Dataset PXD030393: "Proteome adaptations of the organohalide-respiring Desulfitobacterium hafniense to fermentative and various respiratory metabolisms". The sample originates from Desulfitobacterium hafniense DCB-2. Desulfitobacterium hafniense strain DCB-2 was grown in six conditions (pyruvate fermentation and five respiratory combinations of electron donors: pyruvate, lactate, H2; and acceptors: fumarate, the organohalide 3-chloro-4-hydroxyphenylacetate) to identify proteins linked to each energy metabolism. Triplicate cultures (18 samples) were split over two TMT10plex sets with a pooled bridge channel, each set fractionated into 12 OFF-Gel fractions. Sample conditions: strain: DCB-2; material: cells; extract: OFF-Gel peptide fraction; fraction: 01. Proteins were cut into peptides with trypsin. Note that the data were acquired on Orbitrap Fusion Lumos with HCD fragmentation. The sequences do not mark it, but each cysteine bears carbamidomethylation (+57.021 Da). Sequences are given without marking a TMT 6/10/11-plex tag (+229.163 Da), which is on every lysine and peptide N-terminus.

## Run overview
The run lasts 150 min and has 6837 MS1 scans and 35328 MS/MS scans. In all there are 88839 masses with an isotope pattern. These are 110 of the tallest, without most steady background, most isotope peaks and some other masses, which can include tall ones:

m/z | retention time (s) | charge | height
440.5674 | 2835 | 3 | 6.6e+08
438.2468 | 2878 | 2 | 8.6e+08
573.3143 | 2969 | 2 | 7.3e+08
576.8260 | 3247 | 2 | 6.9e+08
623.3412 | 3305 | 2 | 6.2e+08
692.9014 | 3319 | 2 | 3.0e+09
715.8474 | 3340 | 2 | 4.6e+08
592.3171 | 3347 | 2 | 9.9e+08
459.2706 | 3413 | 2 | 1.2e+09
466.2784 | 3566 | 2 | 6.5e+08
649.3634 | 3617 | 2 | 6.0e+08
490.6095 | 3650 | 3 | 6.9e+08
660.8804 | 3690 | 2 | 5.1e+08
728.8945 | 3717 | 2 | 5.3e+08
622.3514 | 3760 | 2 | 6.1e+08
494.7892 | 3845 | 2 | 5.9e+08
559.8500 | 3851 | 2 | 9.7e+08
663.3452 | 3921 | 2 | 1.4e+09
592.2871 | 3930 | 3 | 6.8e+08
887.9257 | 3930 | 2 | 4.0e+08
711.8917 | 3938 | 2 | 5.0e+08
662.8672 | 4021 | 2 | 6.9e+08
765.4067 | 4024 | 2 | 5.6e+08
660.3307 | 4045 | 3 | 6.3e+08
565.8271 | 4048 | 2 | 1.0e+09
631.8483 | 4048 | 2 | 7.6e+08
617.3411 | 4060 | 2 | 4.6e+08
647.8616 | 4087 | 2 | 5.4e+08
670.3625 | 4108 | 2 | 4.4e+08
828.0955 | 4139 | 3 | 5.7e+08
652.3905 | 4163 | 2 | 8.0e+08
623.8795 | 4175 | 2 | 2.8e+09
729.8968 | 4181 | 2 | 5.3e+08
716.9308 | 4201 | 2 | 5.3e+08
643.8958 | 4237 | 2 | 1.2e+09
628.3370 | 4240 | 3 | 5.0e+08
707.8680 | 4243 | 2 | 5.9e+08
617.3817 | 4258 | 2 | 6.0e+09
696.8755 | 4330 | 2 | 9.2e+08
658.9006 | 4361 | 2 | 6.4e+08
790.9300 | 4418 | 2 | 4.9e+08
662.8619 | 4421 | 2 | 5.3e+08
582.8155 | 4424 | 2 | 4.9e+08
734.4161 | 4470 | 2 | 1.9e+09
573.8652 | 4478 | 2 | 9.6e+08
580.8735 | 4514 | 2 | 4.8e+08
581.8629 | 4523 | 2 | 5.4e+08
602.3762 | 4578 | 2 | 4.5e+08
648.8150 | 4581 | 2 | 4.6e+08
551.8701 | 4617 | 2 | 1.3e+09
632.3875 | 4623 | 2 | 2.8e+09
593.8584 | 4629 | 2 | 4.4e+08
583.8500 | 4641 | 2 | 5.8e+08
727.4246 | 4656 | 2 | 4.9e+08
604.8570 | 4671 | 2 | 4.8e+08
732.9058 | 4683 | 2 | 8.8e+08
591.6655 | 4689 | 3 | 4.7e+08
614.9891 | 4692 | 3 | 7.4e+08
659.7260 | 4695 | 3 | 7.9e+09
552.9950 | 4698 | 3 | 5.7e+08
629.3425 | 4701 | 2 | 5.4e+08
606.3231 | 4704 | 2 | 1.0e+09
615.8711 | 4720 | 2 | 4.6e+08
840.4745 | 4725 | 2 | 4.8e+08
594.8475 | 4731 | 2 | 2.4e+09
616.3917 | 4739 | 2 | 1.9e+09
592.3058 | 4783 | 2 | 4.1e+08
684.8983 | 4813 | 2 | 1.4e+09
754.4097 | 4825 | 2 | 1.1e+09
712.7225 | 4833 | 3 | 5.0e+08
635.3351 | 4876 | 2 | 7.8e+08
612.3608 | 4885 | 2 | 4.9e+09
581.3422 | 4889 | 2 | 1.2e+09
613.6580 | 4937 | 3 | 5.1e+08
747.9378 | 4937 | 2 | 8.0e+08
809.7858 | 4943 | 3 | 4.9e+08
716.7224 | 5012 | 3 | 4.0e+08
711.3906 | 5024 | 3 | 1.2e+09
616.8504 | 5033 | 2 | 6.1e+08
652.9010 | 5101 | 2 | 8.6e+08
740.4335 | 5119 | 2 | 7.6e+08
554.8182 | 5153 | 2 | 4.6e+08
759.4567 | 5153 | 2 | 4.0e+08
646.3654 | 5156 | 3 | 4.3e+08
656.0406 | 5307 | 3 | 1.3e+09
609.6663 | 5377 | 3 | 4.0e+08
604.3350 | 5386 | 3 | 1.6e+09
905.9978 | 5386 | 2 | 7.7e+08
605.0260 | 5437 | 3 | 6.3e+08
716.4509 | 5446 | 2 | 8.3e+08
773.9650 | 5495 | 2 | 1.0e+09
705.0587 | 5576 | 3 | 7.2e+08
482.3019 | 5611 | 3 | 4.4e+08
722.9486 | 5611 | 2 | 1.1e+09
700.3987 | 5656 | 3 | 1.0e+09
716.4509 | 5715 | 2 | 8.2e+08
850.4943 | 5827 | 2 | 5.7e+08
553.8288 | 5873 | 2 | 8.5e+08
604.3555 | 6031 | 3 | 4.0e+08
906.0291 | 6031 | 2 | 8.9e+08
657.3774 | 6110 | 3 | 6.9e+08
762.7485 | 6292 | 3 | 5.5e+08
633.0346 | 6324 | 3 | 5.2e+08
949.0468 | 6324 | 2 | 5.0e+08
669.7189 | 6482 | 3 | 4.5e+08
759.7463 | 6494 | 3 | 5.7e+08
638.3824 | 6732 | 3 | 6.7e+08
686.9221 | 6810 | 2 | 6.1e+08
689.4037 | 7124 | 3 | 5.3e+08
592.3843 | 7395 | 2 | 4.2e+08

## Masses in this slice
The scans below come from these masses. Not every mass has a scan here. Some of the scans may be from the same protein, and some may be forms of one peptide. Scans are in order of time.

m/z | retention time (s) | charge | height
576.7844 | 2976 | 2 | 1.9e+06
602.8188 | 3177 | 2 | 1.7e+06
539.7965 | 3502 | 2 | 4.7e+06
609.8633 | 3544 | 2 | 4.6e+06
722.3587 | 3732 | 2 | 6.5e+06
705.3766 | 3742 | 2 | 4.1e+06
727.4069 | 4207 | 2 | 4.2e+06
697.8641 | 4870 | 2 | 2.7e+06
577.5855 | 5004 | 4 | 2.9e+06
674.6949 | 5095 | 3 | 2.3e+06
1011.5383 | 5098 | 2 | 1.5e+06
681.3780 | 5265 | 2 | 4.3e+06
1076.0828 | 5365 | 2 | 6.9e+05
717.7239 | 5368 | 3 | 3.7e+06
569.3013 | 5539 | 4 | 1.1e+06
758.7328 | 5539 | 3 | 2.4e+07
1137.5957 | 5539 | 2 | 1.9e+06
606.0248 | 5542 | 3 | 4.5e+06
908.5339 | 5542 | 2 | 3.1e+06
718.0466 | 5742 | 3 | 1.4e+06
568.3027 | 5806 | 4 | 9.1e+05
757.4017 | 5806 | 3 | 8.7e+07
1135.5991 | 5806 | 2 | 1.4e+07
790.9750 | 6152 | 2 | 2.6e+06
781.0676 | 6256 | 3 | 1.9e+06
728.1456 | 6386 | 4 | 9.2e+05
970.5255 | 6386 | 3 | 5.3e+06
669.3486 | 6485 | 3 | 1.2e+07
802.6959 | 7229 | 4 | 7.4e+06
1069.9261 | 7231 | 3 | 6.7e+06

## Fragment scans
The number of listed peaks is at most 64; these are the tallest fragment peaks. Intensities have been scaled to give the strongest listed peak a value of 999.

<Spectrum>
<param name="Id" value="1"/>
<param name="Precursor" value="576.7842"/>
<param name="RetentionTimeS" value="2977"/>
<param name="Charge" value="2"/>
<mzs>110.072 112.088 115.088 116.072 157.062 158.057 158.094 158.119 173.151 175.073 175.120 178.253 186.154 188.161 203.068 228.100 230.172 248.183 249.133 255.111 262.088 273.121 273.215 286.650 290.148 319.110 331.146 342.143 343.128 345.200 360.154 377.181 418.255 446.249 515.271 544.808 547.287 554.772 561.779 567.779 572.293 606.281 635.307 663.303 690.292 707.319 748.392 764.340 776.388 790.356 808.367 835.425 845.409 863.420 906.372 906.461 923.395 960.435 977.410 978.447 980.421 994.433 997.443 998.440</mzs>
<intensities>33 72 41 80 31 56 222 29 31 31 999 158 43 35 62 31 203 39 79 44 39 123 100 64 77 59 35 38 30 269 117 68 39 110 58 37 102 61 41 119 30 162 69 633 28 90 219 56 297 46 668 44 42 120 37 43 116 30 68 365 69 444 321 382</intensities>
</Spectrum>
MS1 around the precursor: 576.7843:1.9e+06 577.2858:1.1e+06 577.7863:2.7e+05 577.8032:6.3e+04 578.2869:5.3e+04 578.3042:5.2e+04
Peak labels: {"imm. R-NH3": 112.088, "y1-NH3": 158.094, "SD-CO internal": 175.073, "y1": 175.120, "SD internal": 203.068, "intact tag": 230.172, "TC internal": 262.088, "y2-NH3": 273.121, "y2": 290.148, "TCG internal": 319.110, "CGL internal": 331.146, "b1": 345.200, "y3-NH3": 360.154, "y3": 377.181, "a2": 418.255, "b2": 446.249, "y5": 547.287, "prec-H2O++": 567.779, "b3": 606.281, "a4": 635.307, "b4": 663.303, "y6-NH3": 690.292, "y6": 707.319, "a5": 748.392, "b5": 776.388, "y7-H2O": 790.356, "y7": 808.367, "a6": 835.425, "b6-H2O": 845.409, "b6": 863.420, "b7-H2O": 960.435, "b7": 978.447}
Candidates: {"DTCGLSDR": "very high"}
Protein: Stage 0 sporulation protein A homolog (Dhaf_2789, B8FX94)

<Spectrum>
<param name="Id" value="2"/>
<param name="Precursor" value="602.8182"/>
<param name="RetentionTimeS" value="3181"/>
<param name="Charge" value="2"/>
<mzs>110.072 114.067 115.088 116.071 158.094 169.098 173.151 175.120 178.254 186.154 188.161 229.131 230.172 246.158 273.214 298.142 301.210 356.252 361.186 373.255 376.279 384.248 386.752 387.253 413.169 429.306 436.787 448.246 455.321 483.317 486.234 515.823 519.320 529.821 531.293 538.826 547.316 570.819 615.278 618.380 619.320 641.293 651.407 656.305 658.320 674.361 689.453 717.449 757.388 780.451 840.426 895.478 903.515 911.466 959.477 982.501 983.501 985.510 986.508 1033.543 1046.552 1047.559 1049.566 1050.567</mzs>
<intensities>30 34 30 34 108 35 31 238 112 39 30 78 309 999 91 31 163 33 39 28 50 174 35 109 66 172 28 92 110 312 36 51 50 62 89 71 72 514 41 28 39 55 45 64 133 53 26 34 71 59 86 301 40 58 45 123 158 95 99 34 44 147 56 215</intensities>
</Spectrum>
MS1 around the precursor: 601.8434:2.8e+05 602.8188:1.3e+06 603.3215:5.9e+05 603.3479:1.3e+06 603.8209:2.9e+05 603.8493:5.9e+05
Peak labels: {"y1-NH3": 158.094, "y1": 175.120, "y2-NH3": 229.131, "intact tag": 230.172, "y2": 246.158, "a1": 273.214, "PAE internal": 298.142, "b1": 301.210, "y3": 361.186, "b2-CH4SO": 384.248, "PAED internal": 413.169, "b2": 448.246, "b3-CH4SO": 483.317, "a3": 519.320, "b3": 547.316, "prec-CH4SO++": 570.819, "y6-NH3": 641.293, "b5-CH4SO": 651.407, "y6": 658.320, "y7": 757.388, "b6-CH4SO": 780.451, "y8-CH4SO": 840.426, "b7-CH4SO": 895.478, "b7": 959.477}
Candidates: {"AM[+15.9949]VPAEDAR": "very high"}
Protein: Flavin-dependent thymidylate synthase (thyX, B8G1U4)

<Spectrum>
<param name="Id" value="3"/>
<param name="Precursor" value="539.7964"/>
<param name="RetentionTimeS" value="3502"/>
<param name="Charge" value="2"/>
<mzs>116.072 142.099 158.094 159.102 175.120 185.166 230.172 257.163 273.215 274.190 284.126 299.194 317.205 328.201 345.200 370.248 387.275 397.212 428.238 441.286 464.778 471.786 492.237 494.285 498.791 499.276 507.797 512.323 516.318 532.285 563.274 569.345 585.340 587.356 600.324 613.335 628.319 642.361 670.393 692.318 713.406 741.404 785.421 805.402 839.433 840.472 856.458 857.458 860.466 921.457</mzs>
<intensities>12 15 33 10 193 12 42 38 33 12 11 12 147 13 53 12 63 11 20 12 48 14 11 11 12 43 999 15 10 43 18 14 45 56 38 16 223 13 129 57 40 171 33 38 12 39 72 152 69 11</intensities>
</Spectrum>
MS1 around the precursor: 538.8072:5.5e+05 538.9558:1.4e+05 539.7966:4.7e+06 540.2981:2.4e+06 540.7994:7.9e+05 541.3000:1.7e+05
Peak labels: {"y1-NH3": 158.094, "y1": 175.120, "intact tag": 230.172, "y2-NH3": 257.163, "y2": 274.190, "a1": 317.205, "b1": 345.200, "y3-NH3": 370.248, "y3": 387.275, "b2-CH4SO": 428.238, "b2": 492.237, "b3-CH4SO": 499.276, "prec-CH4SO++": 507.797, "y4": 516.318, "b3": 563.274, "y5-H2O": 569.345, "y5": 587.356, "b4-CH4SO": 628.319, "y6-CH4SO": 670.393, "b4": 692.318, "b5-CH4SO": 741.404, "b5": 805.402, "b6-CH4SO": 840.472}
Candidates: {"DM[+15.9949]AELVR": "very high"}
Protein: Sigma54 specific transcriptional regulator, Fis family (Dhaf_1014, B8FYI7)

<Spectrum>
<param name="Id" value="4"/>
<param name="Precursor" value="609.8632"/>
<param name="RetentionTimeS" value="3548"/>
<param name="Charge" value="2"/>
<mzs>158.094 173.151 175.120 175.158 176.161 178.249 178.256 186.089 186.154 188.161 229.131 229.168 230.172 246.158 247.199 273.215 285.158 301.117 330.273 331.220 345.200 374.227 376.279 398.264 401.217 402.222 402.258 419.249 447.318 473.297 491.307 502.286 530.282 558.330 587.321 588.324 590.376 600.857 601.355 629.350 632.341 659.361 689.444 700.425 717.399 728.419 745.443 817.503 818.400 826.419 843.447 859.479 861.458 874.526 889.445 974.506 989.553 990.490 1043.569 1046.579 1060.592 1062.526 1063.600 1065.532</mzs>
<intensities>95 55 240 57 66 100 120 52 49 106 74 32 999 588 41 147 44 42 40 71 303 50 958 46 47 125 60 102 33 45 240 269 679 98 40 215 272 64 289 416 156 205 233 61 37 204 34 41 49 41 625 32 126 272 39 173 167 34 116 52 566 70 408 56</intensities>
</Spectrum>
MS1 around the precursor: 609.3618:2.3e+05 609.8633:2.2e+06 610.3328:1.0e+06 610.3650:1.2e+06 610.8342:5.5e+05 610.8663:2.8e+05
Peak labels: {"GQ-CO internal": 158.094, "GQ internal": 186.089, "intact tag": 230.172, "GQV internal": 285.158, "b1": 345.200, "a2": 374.227, "y1": 376.279, "b2": 402.222, "y2-H2O": 473.297, "y2": 491.307, "a3": 502.286, "b3": 530.282, "y3": 590.376, "prec-H2O++": 600.857, "prec-NH3++": 601.355, "b4": 629.350, "y4": 689.444, "a5": 700.425, "b5": 728.419, "y5": 817.503, "b6-NH3": 826.419, "b6": 843.447, "y6": 874.526}
Candidates: {"N[+0.9840]GQVVDK": "very high"}
Protein: Thioredoxin (Dhaf_3584, B8FQR4)

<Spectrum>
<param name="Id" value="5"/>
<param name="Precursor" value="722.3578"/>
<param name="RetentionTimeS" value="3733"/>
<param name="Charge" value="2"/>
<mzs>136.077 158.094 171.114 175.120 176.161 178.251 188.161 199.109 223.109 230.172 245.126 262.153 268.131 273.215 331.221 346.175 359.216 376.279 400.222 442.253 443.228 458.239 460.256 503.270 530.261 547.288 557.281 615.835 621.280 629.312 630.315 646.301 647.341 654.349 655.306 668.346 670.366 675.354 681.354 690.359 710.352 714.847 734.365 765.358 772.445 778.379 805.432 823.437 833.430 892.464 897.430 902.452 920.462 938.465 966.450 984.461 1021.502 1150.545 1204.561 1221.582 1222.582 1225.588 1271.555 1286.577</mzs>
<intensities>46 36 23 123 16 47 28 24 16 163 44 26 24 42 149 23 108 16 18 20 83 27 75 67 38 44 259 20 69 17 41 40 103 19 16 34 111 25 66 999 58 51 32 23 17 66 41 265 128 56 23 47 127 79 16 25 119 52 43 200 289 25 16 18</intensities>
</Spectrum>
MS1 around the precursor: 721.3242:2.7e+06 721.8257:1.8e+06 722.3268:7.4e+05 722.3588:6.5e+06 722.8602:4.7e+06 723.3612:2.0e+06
Peak labels: {"imm. Y": 136.077, "y1-NH3": 158.094, "y1": 175.120, "intact tag": 230.172, "y2-NH3": 245.126, "y2": 262.153, "a1": 331.221, "y3-NH3": 346.175, "b1": 359.216, "b2-CH4SO": 442.253, "y4-NH3": 443.228, "y4": 460.256, "y5-NH3": 530.261, "y5": 547.288, "b3-CH4SO": 557.281, "b3": 621.280, "b4-CH4SO": 670.366, "prec-CH4SO++": 690.359, "y6": 710.352, "b4": 734.365, "y7-H2O": 805.432, "y7": 823.437, "b5-CH4SO": 833.430, "b5": 897.430, "y8-H2O": 920.462, "y8": 938.465, "b6-H2O": 966.450, "b6": 984.461, "y9-CH4SO": 1021.502}
Candidates: {"EM[+15.9949]DIYSPTSR": "very high"}
Protein: Transcriptional regulator, Crp/Fnr family (Dhaf_2618, B8FVD5)

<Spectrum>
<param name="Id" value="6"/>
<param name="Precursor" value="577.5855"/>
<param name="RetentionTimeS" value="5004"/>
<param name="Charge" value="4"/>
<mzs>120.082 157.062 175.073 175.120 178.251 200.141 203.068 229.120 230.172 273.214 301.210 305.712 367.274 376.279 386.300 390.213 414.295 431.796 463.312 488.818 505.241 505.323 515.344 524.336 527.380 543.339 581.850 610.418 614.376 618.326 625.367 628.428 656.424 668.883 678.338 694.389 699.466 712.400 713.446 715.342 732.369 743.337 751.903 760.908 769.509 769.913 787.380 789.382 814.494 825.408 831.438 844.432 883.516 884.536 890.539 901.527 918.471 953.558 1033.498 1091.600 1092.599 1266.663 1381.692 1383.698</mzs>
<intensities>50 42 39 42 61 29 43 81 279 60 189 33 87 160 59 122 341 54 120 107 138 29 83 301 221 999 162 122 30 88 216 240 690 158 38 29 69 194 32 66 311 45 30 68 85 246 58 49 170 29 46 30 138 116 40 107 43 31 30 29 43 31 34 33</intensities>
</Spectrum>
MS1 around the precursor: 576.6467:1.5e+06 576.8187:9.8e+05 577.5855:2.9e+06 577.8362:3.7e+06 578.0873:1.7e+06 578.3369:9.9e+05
Peak labels: {"SS-H2O internal": 157.062, "SS internal": 175.073, "DS internal": 203.068, "LD internal": 229.120, "intact tag": 230.172, "a1": 273.214, "b1": 301.210, "y2++": 367.274, "y1": 376.279, "a2": 386.300, "b2": 414.295, "y3++": 431.796, "y4++": 488.818, "a3": 515.344, "y5++": 524.336, "b3": 543.339, "y6++": 581.850, "y7++": 625.367, "b4": 656.424, "y8++": 668.883, "y9++": 712.400, "y10-H2O++": 760.908, "b5": 769.509, "y10++": 769.913, "b6": 884.536, "b7-H2O": 953.558}
Candidates: {"AIEILDSSSDANEKK": "very high"}
Protein: LexA repressor (lexA, B8FWD3)
Another precursor seems to contribute: AIITADSVNIDNTR, 3+, precursor 577.99. Ions: y1 175.120, y3 390.213, y4 505.241, b3 527.380, y5 618.326, b4 628.428, b5 699.466, y6 732.369, b6 814.494, y7 831.438, b7 901.527, y8 918.471, y9 1033.498

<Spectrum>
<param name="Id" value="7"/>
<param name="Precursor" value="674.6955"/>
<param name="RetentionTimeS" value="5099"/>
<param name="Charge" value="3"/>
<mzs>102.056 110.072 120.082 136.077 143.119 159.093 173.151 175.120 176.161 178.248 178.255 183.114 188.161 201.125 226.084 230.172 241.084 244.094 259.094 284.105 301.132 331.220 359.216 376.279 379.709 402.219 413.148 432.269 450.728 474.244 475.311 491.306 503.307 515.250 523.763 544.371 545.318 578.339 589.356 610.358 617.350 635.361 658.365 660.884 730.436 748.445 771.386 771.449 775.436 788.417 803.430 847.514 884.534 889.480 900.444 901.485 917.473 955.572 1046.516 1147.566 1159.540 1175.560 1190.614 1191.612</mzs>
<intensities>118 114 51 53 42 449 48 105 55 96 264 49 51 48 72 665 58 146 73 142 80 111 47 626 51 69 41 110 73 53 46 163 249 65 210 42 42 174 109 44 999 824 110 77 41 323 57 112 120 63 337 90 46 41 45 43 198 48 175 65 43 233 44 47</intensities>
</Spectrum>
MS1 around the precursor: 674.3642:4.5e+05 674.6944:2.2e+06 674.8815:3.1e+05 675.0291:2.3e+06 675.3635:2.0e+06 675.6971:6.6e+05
Peak labels: {"imm. E": 102.056, "imm. W": 159.093, "NE-H2O internal": 226.084, "intact tag": 230.172, "EE-H2O internal": 241.084, "NE internal": 244.094, "EE internal": 259.094, "NW internal": 301.132, "b1": 331.220, "y1": 376.279, "b2": 432.269, "a3": 475.311, "y2": 491.306, "b3": 503.307, "y3": 578.339, "a4": 589.356, "b4": 617.350, "y4": 635.361, "y5-H2O": 730.436, "y5": 748.445, "a5": 775.436, "b5": 803.430, "y6": 847.514, "a6": 889.480, "b6-NH3": 900.444, "b6": 917.473, "b7": 1046.516, "a8": 1147.566, "b8": 1175.560}
Candidates: {"TTANWNEEVLGSDK": "very high"}
Protein: Thioredoxin (Dhaf_3584, B8FQR4)

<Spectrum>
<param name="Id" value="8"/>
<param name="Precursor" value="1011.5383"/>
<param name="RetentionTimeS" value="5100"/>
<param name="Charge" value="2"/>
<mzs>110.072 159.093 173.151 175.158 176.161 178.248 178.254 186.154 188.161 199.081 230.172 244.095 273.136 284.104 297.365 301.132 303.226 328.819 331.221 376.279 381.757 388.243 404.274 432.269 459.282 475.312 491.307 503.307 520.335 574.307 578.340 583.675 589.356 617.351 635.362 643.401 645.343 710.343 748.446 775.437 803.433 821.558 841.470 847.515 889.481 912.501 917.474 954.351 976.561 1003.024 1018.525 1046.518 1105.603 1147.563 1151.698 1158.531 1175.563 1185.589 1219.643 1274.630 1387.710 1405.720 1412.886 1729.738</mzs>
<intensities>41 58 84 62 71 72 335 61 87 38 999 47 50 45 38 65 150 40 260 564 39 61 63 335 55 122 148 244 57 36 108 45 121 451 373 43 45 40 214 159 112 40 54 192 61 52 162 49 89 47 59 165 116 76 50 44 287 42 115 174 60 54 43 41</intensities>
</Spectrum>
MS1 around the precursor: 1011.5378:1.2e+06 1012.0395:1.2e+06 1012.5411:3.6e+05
Same neutral mass as scan 7, at another charge and at about the same time. Recurring here: scan 7's b7, b8, y1, y2, y3, y4, y5 and y6.
Peak labels: {"imm. W": 159.093, "intact tag": 230.172, "NE internal": 244.095, "NW-CO internal": 273.136, "NW internal": 301.132, "a1": 303.226, "b1": 331.221, "y1": 376.279, "a2": 404.274, "b2": 432.269, "a3": 475.312, "y2": 491.307, "b3": 503.307, "y3": 578.340, "a4": 589.356, "b4": 617.351, "y4": 635.362, "y5": 748.446, "a5": 775.437, "b5": 803.433, "y6": 847.515, "a6": 889.481, "b6": 917.474, "y7": 976.561, "prec-NH3++": 1003.024, "a7": 1018.525, "b7": 1046.518, "y8": 1105.603, "a8": 1147.563, "b8-NH3": 1158.531, "b8": 1175.563, "y9": 1219.643, "b9": 1274.630, "b10": 1387.710, "y10": 1405.720}
Candidates: {"TTANWNEEVLGSDK": "very high"}
Protein: Thioredoxin (Dhaf_3584, B8FQR4)

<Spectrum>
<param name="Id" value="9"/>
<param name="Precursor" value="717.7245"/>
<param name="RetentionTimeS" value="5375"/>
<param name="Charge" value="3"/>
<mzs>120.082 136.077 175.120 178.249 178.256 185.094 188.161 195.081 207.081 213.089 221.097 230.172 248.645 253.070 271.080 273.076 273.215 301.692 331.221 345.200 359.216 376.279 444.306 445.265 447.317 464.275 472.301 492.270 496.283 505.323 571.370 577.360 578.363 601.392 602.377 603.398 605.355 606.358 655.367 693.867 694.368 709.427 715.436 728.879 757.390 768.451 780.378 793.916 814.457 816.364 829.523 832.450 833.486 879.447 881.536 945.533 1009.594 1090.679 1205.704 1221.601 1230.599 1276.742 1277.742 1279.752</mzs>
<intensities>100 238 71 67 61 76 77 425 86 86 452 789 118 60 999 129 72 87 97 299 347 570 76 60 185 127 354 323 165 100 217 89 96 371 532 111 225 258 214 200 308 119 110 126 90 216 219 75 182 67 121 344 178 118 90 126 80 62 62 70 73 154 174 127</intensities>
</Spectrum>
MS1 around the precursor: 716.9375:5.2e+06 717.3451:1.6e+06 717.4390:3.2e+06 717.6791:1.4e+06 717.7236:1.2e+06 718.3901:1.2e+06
Peak labels: {"imm. Y": 136.077, "intact tag": 230.172, "y3++": 301.692, "y1": 376.279, "y2": 505.323, "y3": 602.377, "b4-CH4SO": 655.367, "b5-CH4SO": 768.451, "y5": 814.457, "b5": 832.450, "b6-CH4SO": 881.536, "b6": 945.533, "b7-CH4SO": 1009.594}
Candidates: {"M[+15.9949]NVELIQYTPDPEK": "high"}
Protein: Flavin-dependent thymidylate synthase (thyX, B8G1U4)

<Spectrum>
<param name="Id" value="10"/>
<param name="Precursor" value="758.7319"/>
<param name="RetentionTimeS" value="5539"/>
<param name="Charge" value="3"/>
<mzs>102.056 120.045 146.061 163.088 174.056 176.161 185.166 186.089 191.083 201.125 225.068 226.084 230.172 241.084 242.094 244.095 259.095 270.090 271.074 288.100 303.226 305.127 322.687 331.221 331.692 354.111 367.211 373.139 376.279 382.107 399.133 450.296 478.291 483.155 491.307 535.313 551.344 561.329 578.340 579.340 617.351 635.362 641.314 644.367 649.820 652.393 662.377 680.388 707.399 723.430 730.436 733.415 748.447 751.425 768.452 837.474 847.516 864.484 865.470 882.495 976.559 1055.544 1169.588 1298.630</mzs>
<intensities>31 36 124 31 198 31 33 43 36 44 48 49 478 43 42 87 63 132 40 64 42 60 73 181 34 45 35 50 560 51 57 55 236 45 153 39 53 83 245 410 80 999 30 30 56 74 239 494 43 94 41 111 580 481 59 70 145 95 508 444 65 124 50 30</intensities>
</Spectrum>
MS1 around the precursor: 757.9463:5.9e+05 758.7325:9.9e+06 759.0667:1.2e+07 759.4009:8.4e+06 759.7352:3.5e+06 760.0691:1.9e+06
Compared with scan 7, the neutral mass is about 252.11 Da heavier. The peaks in common include that scan's b1, y1, y2, y3, y4, y5 and y6. Shifted by that mass: scan 7's b5 to 1055.544 (b7 here), b6 to 1169.588 (b8 here), b7 to 1298.630 (b9 here).
Peak labels: {"imm. E": 102.056, "AN internal": 186.089, "NE-H2O internal": 226.084, "intact tag": 230.172, "EE-H2O internal": 241.084, "NE internal": 244.095, "EE internal": 259.095, "a1": 303.226, "NW[+3.9949] internal": 305.127, "b1": 331.221, "NEE internal": 373.139, "y1": 376.279, "a2": 450.296, "b2": 478.291, "y2": 491.307, "a3": 551.344, "b3-H2O": 561.329, "y3": 578.340, "b3": 579.340, "y4-H2O": 617.351, "y4": 635.362, "a4": 652.393, "b4-H2O": 662.377, "b4": 680.388, "a5": 723.430, "y5-H2O": 730.436, "b5-H2O": 733.415, "y5": 748.447, "b5": 751.425, "a6": 837.474, "y6": 847.516, "b6": 865.470, "y7": 976.559, "b7": 1055.544, "b8": 1169.588, "b9": 1298.630}
Candidates: {"TFTTANW[+3.9949]NEEVLGSDK": "high"}
Protein: Thioredoxin (Dhaf_3584, B8FQR4)

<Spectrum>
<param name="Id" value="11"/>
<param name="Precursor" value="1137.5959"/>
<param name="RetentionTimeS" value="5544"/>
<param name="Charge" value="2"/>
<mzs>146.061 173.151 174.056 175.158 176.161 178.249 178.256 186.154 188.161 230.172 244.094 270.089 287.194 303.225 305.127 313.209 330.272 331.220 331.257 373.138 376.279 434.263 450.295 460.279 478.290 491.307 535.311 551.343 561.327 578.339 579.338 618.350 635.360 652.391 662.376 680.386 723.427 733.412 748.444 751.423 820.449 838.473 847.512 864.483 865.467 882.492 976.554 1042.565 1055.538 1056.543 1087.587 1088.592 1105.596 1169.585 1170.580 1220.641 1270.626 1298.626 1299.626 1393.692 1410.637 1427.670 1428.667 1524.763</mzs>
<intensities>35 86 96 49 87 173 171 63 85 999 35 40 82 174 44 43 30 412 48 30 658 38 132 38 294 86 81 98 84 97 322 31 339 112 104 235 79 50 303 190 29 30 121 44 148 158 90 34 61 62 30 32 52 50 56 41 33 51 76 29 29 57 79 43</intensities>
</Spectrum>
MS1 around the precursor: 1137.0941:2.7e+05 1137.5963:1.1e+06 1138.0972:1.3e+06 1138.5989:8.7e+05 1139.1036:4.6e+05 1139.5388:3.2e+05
The same neutral mass as scan 10, at another charge and at about the same time. Shared peaks include scan 10's b9, y1, y2, y3, y4, y5, y6 and y7.
Peak labels: {"intact tag": 230.172, "NE internal": 244.094, "a1": 303.225, "NW[+3.9949] internal": 305.127, "b1": 331.220, "NEE internal": 373.138, "y1": 376.279, "a2": 450.295, "b2-H2O": 460.279, "b2": 478.290, "y2": 491.307, "a3": 551.343, "b3-H2O": 561.327, "y3": 578.339, "b3": 579.338, "y4": 635.360, "a4": 652.391, "b4-H2O": 662.376, "b4": 680.386, "a5": 723.427, "b5-H2O": 733.412, "y5": 748.444, "b5": 751.423, "y6": 847.512, "b6": 865.467, "y7": 976.554, "b7": 1055.538, "b7 iso1": 1056.543, "y8-H2O": 1087.587, "y8-H2O iso1": 1088.592, "y8": 1105.596, "b8": 1169.585, "b8 iso1": 1170.580, "a9": 1270.626, "b9": 1298.626, "b9 iso1": 1299.626, "b10-NH3": 1410.637, "b10": 1427.670, "b10 iso1": 1428.667}
Candidates: {"TFTTANW[+3.9949]NEEVLGSDK": "high"}
Protein: Thioredoxin (Dhaf_3584, B8FQR4)

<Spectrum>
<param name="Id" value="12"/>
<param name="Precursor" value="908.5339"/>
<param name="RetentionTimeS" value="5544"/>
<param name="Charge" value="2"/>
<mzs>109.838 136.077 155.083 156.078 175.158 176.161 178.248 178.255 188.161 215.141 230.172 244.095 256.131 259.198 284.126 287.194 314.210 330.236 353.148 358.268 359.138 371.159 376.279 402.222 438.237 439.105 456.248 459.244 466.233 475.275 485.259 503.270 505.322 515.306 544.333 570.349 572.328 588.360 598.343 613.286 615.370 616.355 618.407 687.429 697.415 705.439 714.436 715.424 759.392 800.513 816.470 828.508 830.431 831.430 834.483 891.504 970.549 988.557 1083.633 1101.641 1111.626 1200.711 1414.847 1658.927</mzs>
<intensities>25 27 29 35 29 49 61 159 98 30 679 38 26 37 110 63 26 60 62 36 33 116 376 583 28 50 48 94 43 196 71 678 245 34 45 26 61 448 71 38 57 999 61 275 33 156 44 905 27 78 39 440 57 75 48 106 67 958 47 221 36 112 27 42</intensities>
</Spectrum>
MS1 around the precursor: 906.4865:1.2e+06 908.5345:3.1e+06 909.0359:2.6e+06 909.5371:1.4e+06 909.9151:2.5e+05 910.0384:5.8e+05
Peak labels: {"PG internal": 155.083, "TI internal": 215.141, "intact tag": 230.172, "a1": 259.198, "PGE internal": 284.126, "b1": 287.194, "TIV internal": 314.210, "y1-H2O": 358.268, "PGES internal": 371.159, "y1": 376.279, "b2": 402.222, "a3": 475.275, "b3-H2O": 485.259, "b3": 503.270, "y2": 505.322, "a4": 588.360, "b4-H2O": 598.343, "PGESIE internal": 613.286, "b4": 616.355, "y3": 618.407, "y4-H2O": 687.429, "b5-H2O": 697.415, "y4": 705.439, "b5": 715.424, "a6": 800.513, "y5-H2O": 816.470, "b6": 828.508, "y5": 834.483, "y6": 891.504, "y7-H2O": 970.549, "y7": 988.557, "y8-H2O": 1083.633, "y8": 1101.641, "b9": 1111.626, "y9": 1200.711, "y11": 1414.847}
Candidates: {"GDTIVLPGESIEK": "very high"}
Protein: Transcriptional regulator, Crp/Fnr family (Dhaf_2618, B8FVD5)

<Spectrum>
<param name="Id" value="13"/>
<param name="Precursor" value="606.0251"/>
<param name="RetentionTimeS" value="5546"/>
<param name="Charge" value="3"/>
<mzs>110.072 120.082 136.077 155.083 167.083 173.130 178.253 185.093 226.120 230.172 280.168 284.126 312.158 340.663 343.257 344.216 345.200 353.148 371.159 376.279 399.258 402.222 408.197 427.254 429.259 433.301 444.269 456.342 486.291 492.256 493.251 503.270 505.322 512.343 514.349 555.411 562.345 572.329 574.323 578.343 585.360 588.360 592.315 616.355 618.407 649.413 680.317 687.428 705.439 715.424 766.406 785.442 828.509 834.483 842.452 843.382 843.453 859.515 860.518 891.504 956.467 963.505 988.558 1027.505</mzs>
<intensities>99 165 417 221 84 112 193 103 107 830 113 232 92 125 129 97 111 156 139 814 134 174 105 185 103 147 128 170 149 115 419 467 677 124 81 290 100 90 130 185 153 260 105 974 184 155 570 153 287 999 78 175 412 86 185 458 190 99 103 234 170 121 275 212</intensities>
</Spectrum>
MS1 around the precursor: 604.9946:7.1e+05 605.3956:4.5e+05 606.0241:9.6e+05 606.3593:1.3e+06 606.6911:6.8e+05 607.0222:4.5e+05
The same neutral mass as scan 12, at another charge and at about the same time. The peaks in common include that scan's b6, y1, y2, y3, y4, y5, y6 and y7.
Peak labels: {"intact tag": 230.172, "PGE internal": 284.126, "y4-H2O++": 344.216, "PGES internal": 371.159, "y1": 376.279, "b2": 402.222, "b3": 503.270, "y2": 505.322, "a4": 588.360, "b4": 616.355, "y3": 618.407, "y4-H2O": 687.428, "y4": 705.439, "b5": 715.424, "b6": 828.509, "y5": 834.483, "y6": 891.504, "y7": 988.558}
Candidates: {"GDTIVLPGESIEK": "very high"}
Protein: Transcriptional regulator, Crp/Fnr family (Dhaf_2618, B8FVD5)

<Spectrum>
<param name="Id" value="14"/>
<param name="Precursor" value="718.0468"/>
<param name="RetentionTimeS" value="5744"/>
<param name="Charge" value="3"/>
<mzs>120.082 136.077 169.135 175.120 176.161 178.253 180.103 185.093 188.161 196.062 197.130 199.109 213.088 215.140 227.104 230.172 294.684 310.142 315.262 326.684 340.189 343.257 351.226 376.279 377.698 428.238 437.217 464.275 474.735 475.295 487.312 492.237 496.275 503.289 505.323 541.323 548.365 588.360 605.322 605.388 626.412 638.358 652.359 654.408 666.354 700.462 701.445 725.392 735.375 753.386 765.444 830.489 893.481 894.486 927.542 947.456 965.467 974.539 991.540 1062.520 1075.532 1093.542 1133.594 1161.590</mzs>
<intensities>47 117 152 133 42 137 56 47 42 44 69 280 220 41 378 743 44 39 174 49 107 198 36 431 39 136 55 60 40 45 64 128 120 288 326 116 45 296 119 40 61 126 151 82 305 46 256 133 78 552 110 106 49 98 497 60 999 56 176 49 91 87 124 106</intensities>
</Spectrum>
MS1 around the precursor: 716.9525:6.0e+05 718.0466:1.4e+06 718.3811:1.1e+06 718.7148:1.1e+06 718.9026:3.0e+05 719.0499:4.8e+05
Peak labels: {"imm. Y": 136.077, "PV-CO internal": 169.135, "SP internal": 185.093, "PV internal": 197.130, "PE-CO internal": 199.109, "PD internal": 213.088, "PE internal": 227.104, "intact tag": 230.172, "y3-CH4SO++": 294.684, "PDP internal": 310.142, "a1": 315.262, "y3++": 326.684, "PEL internal": 340.189, "b1": 343.257, "y1": 376.279, "y6-CH4SO++": 464.275, "a2": 475.295, "y2-H2O": 487.312, "y6++": 496.275, "b2": 503.289, "y2": 505.323, "y3-CH4SO": 588.360, "a3": 638.358, "y3": 652.359, "b3": 666.354, "y4-CH4SO": 701.445, "a4": 725.392, "b4-H2O": 735.375, "b4": 753.386, "y4": 765.444, "y5-CH4SO": 830.489, "y5": 894.486, "y6-CH4SO": 927.542, "b6-H2O": 947.456, "b6": 965.467, "y6": 991.540, "b7": 1062.520, "a8": 1133.594, "b8": 1161.590}
Candidates: {"LCYSPDPVPELM[+15.9949]EK": "very high"}
Protein: Flavin-dependent thymidylate synthase (thyX, B8G1U4)

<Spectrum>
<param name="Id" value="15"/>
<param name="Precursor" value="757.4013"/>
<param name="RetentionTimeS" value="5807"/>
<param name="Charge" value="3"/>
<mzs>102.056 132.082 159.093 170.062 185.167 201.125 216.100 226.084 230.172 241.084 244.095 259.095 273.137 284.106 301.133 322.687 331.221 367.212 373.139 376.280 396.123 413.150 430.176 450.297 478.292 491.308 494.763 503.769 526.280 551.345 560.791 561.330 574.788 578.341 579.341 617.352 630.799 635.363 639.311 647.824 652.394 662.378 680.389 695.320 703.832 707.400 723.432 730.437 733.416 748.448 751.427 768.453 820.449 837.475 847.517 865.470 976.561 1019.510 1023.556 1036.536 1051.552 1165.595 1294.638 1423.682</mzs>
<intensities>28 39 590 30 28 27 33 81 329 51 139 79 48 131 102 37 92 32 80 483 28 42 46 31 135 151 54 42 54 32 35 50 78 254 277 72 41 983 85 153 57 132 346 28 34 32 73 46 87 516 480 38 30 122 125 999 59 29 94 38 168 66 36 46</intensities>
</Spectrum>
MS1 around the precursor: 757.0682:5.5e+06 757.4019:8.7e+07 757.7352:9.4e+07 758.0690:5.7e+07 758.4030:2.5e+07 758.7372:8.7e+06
Relative to scan 10, this peptide measures about 3.99 Da lighter. Recurring here: scan 10's b6, y1, y2, y3, y4, y5, y6 and y7. Shifted by that mass: scan 10's b7 to 1051.552, b8 to 1165.595, b9 to 1294.638.
Peak labels: {"imm. E": 102.056, "imm. W": 159.093, "NE-CO internal": 216.100, "NE-H2O internal": 226.084, "intact tag": 230.172, "EE-H2O internal": 241.084, "NE internal": 244.095, "EE internal": 259.095, "NW-CO internal": 273.137, "NW internal": 301.133, "b1": 331.221, "NEE internal": 373.139, "y1": 376.280, "WNE internal": 430.176, "a2": 450.297, "b2": 478.292, "y2": 491.308, "a3": 551.345, "b3-H2O": 561.330, "y3": 578.341, "b3": 579.341, "y4-H2O": 617.352, "y4": 635.363, "a4": 652.394, "b4-H2O": 662.378, "b4": 680.389, "a5": 723.432, "y5-H2O": 730.437, "b5-H2O": 733.416, "y5": 748.448, "b5": 751.427, "a6": 837.475, "y6": 847.517, "b6": 865.470, "y7": 976.561, "a7": 1023.556, "b7": 1051.552, "b8": 1165.595, "b9": 1294.638, "b10": 1423.682}
Candidates: {"TFTTANWNEEVLGSDK": "very high"}
Protein: Thioredoxin (Dhaf_3584, B8FQR4)

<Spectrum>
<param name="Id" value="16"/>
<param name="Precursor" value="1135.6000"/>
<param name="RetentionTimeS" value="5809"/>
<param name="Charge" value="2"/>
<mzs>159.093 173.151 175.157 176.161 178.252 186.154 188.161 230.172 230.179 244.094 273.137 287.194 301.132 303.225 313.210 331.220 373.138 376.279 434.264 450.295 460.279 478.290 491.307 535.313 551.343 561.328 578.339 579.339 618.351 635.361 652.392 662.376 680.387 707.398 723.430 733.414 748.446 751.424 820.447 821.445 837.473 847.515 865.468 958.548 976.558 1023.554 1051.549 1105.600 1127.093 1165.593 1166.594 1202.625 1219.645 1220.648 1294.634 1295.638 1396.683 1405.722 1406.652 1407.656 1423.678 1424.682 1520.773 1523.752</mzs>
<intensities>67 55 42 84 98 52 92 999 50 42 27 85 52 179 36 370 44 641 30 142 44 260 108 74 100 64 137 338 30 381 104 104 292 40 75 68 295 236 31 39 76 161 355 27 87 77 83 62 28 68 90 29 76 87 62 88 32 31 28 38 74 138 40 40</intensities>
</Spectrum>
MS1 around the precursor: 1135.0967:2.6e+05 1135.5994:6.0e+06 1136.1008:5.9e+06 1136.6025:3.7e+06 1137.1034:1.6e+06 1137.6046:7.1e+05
The same neutral mass as scan 15, in a different charge state and at about the same time. The peaks in common include scan 15's b10, y1, y2, y3, y4, y5, y6 and y7.
Peak labels: {"imm. W": 159.093, "intact tag": 230.172, "NE internal": 244.094, "NW-CO internal": 273.137, "NW internal": 301.132, "a1": 303.225, "b1": 331.220, "NEE internal": 373.138, "y1": 376.279, "a2": 450.295, "b2-H2O": 460.279, "b2": 478.290, "y2": 491.307, "a3": 551.343, "b3-H2O": 561.328, "y3": 578.339, "b3": 579.339, "y4": 635.361, "a4": 652.392, "b4-H2O": 662.376, "b4": 680.387, "a5": 723.430, "b5-H2O": 733.414, "y5": 748.446, "b5": 751.424, "a6": 837.473, "y6": 847.515, "b6": 865.468, "y7-H2O": 958.548, "y7": 976.558, "a7": 1023.554, "b7": 1051.549, "y8": 1105.600, "prec-NH3++": 1127.093, "b8": 1165.593, "b8 iso1": 1166.594, "y9-NH3": 1202.625, "y9": 1219.645, "y9 iso1": 1220.648, "b9": 1294.634, "b9 iso1": 1295.638, "y10": 1405.722, "b10-NH3": 1406.652, "b10-NH3 iso1": 1407.656, "b10": 1423.678}
Candidates: {"TFTTANWNEEVLGSDK": "very high"}
Protein: Thioredoxin (Dhaf_3584, B8FQR4)

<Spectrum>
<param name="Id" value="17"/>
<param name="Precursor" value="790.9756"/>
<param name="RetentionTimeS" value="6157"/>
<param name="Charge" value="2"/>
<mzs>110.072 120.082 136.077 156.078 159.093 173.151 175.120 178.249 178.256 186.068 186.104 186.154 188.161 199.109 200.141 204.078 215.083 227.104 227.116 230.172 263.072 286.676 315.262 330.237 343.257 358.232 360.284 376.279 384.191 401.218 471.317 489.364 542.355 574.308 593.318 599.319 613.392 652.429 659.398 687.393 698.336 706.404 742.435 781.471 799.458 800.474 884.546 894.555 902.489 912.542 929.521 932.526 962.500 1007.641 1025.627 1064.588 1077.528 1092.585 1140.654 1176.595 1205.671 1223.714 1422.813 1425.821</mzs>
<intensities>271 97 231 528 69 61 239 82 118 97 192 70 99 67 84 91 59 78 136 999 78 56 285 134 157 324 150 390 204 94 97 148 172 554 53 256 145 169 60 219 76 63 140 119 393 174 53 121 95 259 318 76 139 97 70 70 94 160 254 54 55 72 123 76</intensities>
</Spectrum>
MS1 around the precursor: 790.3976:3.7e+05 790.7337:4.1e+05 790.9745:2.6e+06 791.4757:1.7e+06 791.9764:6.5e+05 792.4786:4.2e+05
Peak labels: {"imm. Y": 136.077, "intact tag": 230.172, "a1": 330.237, "b1": 358.232, "y1": 376.279, "y2": 489.364, "b3": 574.308, "y3": 652.429, "a4": 659.398, "b4": 687.393, "y4": 781.471, "b5": 800.474, "y5": 894.555, "b6": 929.521, "y6": 1007.641, "a7": 1064.588, "b7": 1092.585, "b8": 1205.671, "y8": 1223.714}
Candidates: {"QTDILEYIK": "very high"}
Protein: LexA repressor (lexA, B8FWD3)

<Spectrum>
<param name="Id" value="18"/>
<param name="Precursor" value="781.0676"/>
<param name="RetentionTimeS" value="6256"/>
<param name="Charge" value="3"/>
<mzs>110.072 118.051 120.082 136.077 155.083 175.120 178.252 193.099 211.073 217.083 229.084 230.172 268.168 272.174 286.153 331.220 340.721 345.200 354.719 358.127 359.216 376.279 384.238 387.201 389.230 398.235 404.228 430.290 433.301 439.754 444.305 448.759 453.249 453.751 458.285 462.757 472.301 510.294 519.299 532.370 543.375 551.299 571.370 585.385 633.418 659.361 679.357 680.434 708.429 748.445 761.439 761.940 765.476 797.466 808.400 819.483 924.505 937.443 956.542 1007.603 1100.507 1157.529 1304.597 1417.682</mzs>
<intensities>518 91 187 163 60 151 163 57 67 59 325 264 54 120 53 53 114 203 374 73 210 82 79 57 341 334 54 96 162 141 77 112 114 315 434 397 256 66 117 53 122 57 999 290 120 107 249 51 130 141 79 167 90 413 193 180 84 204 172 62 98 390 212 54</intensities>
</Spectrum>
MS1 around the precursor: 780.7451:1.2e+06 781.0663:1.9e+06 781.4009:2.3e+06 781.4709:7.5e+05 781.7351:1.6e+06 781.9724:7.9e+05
Peak labels: {"imm. H": 110.072, "imm. F": 120.082, "imm. Y": 136.077, "y1": 175.120, "SE internal": 217.083, "intact tag": 230.172, "y3-NH3": 286.153, "b1": 345.200, "b4++": 354.719, "y4-NH3": 387.201, "b5-H2O++": 389.230, "b5++": 398.235, "y4": 404.228, "a2": 430.290, "b6-H2O++": 453.751, "b2": 458.285, "b6++": 462.757, "b7-H2O++": 510.294, "b7++": 519.299, "a3": 543.375, "y5": 551.299, "b3": 571.370, "y7": 679.357, "a4": 680.434, "b4": 708.429, "y8": 808.400, "b6": 924.505, "y9": 937.443, "y10": 1100.507, "y11": 1157.529, "y12": 1304.597, "y13": 1417.682}
Candidates: {"DLLHSELFGYEEGAFTGAR": "very high"}
Protein: Sigma54 specific transcriptional regulator, Fis family (Dhaf_1014, B8FYI7)

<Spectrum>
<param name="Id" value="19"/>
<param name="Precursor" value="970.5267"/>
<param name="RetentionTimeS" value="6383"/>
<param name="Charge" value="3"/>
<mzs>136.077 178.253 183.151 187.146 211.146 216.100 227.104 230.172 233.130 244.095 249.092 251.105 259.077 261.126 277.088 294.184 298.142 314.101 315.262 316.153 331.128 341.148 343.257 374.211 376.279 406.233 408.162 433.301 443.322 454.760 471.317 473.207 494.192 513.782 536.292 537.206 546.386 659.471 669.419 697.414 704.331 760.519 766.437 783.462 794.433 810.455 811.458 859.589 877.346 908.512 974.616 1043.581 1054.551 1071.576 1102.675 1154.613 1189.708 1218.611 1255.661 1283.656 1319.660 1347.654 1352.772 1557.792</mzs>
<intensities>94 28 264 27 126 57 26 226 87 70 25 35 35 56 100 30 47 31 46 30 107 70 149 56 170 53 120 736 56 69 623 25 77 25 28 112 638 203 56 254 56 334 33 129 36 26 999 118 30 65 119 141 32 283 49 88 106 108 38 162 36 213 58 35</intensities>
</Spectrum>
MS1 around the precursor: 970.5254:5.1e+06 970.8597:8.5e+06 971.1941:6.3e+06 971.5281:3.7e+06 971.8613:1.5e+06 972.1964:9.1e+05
Peak labels: {"imm. Y": 136.077, "PI-CO internal": 183.151, "PI internal": 211.146, "SQ internal": 216.100, "PE internal": 227.104, "intact tag": 230.172, "PY-CO internal": 233.130, "EN internal": 244.095, "M[+15.9949]E-CO internal": 249.092, "YS internal": 251.105, "M[+15.9949]E-H2O internal": 259.077, "PY internal": 261.126, "M[+15.9949]E internal": 277.088, "DVT-H2O internal": 298.142, "a1": 315.262, "DVT internal": 316.153, "SQD internal": 331.128, "PEN internal": 341.148, "b1": 343.257, "PIY internal": 374.211, "y1": 376.279, "PYM[+15.9949] internal": 408.162, "y2": 433.301, "a2": 443.322, "b2": 471.317, "YSQD internal": 494.192, "PYM[+15.9949]E internal": 537.206, "y3": 546.386, "y4": 659.471, "a4": 669.419, "b4": 697.414, "PIYSQD internal": 704.331, "y5": 760.519, "a5": 783.462, "b5-NH3": 794.433, "b5": 811.458, "y6": 859.589, "b6": 908.512, "y7": 974.616, "a7": 1043.581, "b7-NH3": 1054.551, "b7": 1071.576, "y8": 1102.675, "b8-CH4SO": 1154.613, "y9": 1189.708, "b8": 1218.611, "b9-CH4SO": 1283.656, "a9": 1319.660, "b9": 1347.654, "y10": 1352.772, "b11": 1557.792}
Candidates: {"LQPENPYM[+15.9949]EPIYSQDVTILGK": "very high"}
Protein: LexA repressor (lexA, B8FWD3)

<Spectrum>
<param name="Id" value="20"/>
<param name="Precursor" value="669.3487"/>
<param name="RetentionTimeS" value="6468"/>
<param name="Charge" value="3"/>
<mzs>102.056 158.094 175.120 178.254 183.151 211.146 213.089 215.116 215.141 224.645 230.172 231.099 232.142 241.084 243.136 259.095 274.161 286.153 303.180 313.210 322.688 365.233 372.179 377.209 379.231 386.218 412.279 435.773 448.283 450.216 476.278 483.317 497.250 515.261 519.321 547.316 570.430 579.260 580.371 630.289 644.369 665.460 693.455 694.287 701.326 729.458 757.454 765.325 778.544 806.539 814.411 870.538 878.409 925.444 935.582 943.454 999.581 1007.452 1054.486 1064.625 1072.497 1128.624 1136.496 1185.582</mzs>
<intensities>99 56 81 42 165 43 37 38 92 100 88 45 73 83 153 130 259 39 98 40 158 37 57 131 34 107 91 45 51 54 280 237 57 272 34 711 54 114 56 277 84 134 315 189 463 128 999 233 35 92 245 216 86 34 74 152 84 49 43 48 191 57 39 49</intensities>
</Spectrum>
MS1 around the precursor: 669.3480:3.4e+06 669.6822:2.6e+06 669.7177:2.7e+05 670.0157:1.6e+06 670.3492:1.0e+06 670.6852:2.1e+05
Peak labels: {"imm. E": 102.056, "y1-NH3": 158.094, "y1": 175.120, "PI-CO internal": 183.151, "PI internal": 211.146, "y2-NH3": 215.116, "IE-CO internal": 215.141, "intact tag": 230.172, "EE-CO internal": 231.099, "y2": 232.142, "EE-H2O internal": 241.084, "IE internal": 243.136, "EE internal": 259.095, "y3-NH3": 286.153, "y3": 303.180, "IEE internal": 372.179, "b1": 377.209, "y4-CH4SO": 386.218, "b2-CH4SO": 412.279, "a2": 448.283, "y4": 450.216, "b2": 476.278, "b3-CH4SO": 483.317, "y5-CH4SO": 515.261, "a3": 519.321, "b3": 547.316, "y5": 579.260, "b4-CH4SO": 580.371, "y6-CH4SO": 630.289, "b4": 644.369, "b5-CH4SO": 693.455, "y6": 694.287, "y7-CH4SO": 701.326, "a5": 729.458, "b5": 757.454, "y7": 765.325, "b6-CH4SO": 806.539, "y8-CH4SO": 814.411, "b6": 870.538, "y8": 878.409, "b7-CH4SO": 935.582, "y9-CH4SO": 943.454, "b7": 999.581, "y9": 1007.452, "b8-CH4SO": 1064.625, "y10-CH4SO": 1072.497, "b8": 1128.624, "y10": 1136.496, "y11-CH4SO": 1185.582}
Candidates: {"M[+15.9949]VAPIIEELADEM[+15.9949]AGR": "very high"}
Protein: Thioredoxin (Dhaf_3584, B8FQR4)

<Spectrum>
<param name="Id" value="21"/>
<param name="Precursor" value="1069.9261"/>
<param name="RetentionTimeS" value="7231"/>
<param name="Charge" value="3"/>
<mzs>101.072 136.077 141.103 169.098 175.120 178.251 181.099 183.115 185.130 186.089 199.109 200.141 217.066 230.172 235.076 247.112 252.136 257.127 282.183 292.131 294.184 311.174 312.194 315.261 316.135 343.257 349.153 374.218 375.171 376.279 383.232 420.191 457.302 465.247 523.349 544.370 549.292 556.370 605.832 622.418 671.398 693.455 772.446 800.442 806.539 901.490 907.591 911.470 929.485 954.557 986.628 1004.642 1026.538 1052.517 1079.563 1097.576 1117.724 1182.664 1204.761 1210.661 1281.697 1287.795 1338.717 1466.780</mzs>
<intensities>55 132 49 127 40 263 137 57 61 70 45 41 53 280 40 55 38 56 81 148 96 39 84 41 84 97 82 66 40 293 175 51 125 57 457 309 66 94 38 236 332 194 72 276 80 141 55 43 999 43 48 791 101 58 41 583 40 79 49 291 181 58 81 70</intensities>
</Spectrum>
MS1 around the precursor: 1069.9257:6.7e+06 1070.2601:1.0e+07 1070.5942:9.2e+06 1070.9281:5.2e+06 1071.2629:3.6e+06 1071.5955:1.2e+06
Peak labels: {"imm. Q": 101.072, "imm. Y": 136.077, "PA-CO internal": 141.103, "PA internal": 169.098, "PT-H2O internal": 181.099, "AI internal": 185.130, "GQ internal": 186.089, "PT internal": 199.109, "M[+15.9949]S-H2O internal": 217.066, "intact tag": 230.172, "M[+15.9949]S internal": 235.076, "VM[+15.9949] internal": 247.112, "AGQ internal": 257.127, "PAI internal": 282.183, "QY internal": 292.131, "IPT-H2O internal": 294.184, "IPT internal": 312.194, "a1": 315.261, "b1": 343.257, "GQY internal": 349.153, "QVM[+15.9949] internal": 375.171, "y1": 376.279, "PTLA internal": 383.232, "QYQ internal": 420.191, "b2": 457.302, "y2": 523.349, "b3": 556.370, "y3": 622.418, "b4": 671.398, "y4": 693.455, "a5": 772.446, "b5": 800.442, "y5": 806.539, "a6": 901.490, "y6": 907.591, "b6-H2O": 911.470, "b6": 929.485, "y7-H2O": 986.628, "y7": 1004.642, "b7": 1026.538, "b8-H2O": 1079.563, "b8": 1097.576, "y8": 1117.724, "a9": 1182.664, "y9": 1204.761, "b9": 1210.661, "b10": 1281.697, "y10-CH4SO": 1287.795, "b11": 1338.717, "b12": 1466.780}
Candidates: {"LNVDEEPAIAGQYQVM[+15.9949]SIPTLAVFK": "very high"}
Protein: Thioredoxin (Dhaf_3584, B8FQR4)

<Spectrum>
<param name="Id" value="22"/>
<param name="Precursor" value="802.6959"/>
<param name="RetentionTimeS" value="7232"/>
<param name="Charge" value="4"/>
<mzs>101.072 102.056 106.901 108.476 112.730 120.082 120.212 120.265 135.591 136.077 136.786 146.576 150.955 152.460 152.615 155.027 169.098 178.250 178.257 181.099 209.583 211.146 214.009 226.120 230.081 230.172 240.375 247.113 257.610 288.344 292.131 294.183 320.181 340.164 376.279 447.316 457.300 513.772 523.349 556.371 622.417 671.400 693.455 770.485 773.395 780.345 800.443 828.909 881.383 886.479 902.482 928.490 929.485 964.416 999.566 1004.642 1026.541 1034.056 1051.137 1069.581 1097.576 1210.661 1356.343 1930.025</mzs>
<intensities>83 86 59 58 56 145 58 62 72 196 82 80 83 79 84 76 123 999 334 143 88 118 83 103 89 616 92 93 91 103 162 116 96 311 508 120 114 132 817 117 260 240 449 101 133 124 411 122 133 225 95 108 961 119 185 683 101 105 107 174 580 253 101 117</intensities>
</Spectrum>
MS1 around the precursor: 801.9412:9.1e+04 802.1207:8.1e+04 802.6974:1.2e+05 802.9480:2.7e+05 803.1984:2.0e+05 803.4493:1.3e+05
Same neutral mass as scan 21, in a different charge state and at about the same time. Shared peaks include that scan's b7, b8, b9, y1, y2, y3, y4 and y7.
Peak labels: {"imm. Q": 101.072, "imm. E": 102.056, "imm. F": 120.082, "imm. Y": 136.077, "PA internal": 169.098, "IP internal": 211.146, "intact tag": 230.172, "VM[+15.9949] internal": 247.113, "QY internal": 292.131, "y1": 376.279, "b2": 457.300, "y2": 523.349, "b3": 556.371, "y3": 622.417, "b4": 671.400, "y4": 693.455, "b5": 800.443, "b6": 929.485, "y16++": 999.566, "y7": 1004.642, "b7": 1026.541, "a8": 1069.581, "b8": 1097.576, "b9": 1210.661}
Candidates: {"LNVDEEPAIAGQYQVM[+15.9949]SIPTLAVFK": "very high"}
Protein: Thioredoxin (Dhaf_3584, B8FQR4)

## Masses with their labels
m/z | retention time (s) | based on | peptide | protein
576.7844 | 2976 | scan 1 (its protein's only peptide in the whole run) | DTCGLSDR | Stage 0 sporulation protein A homolog (B8FX94) (rests on one peptide)
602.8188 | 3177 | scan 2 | AM[+15.9949]VPAEDAR | thyX
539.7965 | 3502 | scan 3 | DM[+15.9949]AELVR | Sigma54 specific transcriptional regulator, Fis family (B8FYI7)
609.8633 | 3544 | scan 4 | N[+0.9840]GQVVDK | Thioredoxin (B8FQR4)
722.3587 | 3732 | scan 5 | EM[+15.9949]DIYSPTSR | Transcriptional regulator, Crp/Fnr family (B8FVD5)
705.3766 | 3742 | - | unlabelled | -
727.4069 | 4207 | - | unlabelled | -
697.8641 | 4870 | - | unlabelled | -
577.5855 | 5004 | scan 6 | AIEILDSSSDANEKK | lexA
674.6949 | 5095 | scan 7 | TTANWNEEVLGSDK | Thioredoxin (B8FQR4)
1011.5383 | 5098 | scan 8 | TTANWNEEVLGSDK | Thioredoxin (B8FQR4)
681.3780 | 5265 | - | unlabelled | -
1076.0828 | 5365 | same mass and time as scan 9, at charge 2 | M[+15.9949]NVELIQYTPDPEK | thyX
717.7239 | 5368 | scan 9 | M[+15.9949]NVELIQYTPDPEK | thyX
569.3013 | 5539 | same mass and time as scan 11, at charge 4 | TFTTANW[+3.9949]NEEVLGSDK | Thioredoxin (B8FQR4)
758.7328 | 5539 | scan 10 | TFTTANW[+3.9949]NEEVLGSDK | Thioredoxin (B8FQR4)
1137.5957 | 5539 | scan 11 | TFTTANW[+3.9949]NEEVLGSDK | Thioredoxin (B8FQR4)
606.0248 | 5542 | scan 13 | GDTIVLPGESIEK | Transcriptional regulator, Crp/Fnr family (B8FVD5)
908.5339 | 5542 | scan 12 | GDTIVLPGESIEK | Transcriptional regulator, Crp/Fnr family (B8FVD5)
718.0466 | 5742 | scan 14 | LCYSPDPVPELM[+15.9949]EK | thyX
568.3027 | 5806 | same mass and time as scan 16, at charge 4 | TFTTANWNEEVLGSDK | Thioredoxin (B8FQR4)
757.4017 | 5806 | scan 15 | TFTTANWNEEVLGSDK | Thioredoxin (B8FQR4)
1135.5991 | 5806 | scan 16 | TFTTANWNEEVLGSDK | Thioredoxin (B8FQR4)
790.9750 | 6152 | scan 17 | QTDILEYIK | lexA
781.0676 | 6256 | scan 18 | DLLHSELFGYEEGAFTGAR | Sigma54 specific transcriptional regulator, Fis family (B8FYI7)
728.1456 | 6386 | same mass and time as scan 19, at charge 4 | LQPENPYM[+15.9949]EPIYSQDVTILGK | lexA
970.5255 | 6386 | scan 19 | LQPENPYM[+15.9949]EPIYSQDVTILGK | lexA
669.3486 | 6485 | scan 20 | M[+15.9949]VAPIIEELADEM[+15.9949]AGR | Thioredoxin (B8FQR4)
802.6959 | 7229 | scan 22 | LNVDEEPAIAGQYQVM[+15.9949]SIPTLAVFK | Thioredoxin (B8FQR4)
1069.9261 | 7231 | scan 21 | LNVDEEPAIAGQYQVM[+15.9949]SIPTLAVFK | Thioredoxin (B8FQR4)

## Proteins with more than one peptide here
- Scans 2, 9 and 14: 3 peptides of Flavin-dependent thymidylate synthase (thyX, B8G1U4). These scans cover residues 1-14, 22-35 and 132-140 of its 234 residues.
- Scans 3 and 18: 2 peptides of Sigma54 specific transcriptional regulator, Fis family (Dhaf_1014, B8FYI7). These scans cover residues 394-412 and 475-481 of its 645 residues.
- Scans 4, 7, 8, 10, 11, 15, 16, 20, 21 and 22: 5 peptides of Thioredoxin (Dhaf_3584, B8FQR4). These scans cover residues 8-23, 39-54 and 60-91 of its 109 residues.
- Scans 5, 12 and 13: 2 peptides of Transcriptional regulator, Crp/Fnr family (Dhaf_2618, B8FVD5). These scans cover residues 35-47 and 139-148 of its 228 residues.
- Scans 6, 17 and 19: 3 peptides of LexA repressor (lexA, B8FWD3). These scans cover residues 9-17, 66-80 and 175-195 of its 204 residues.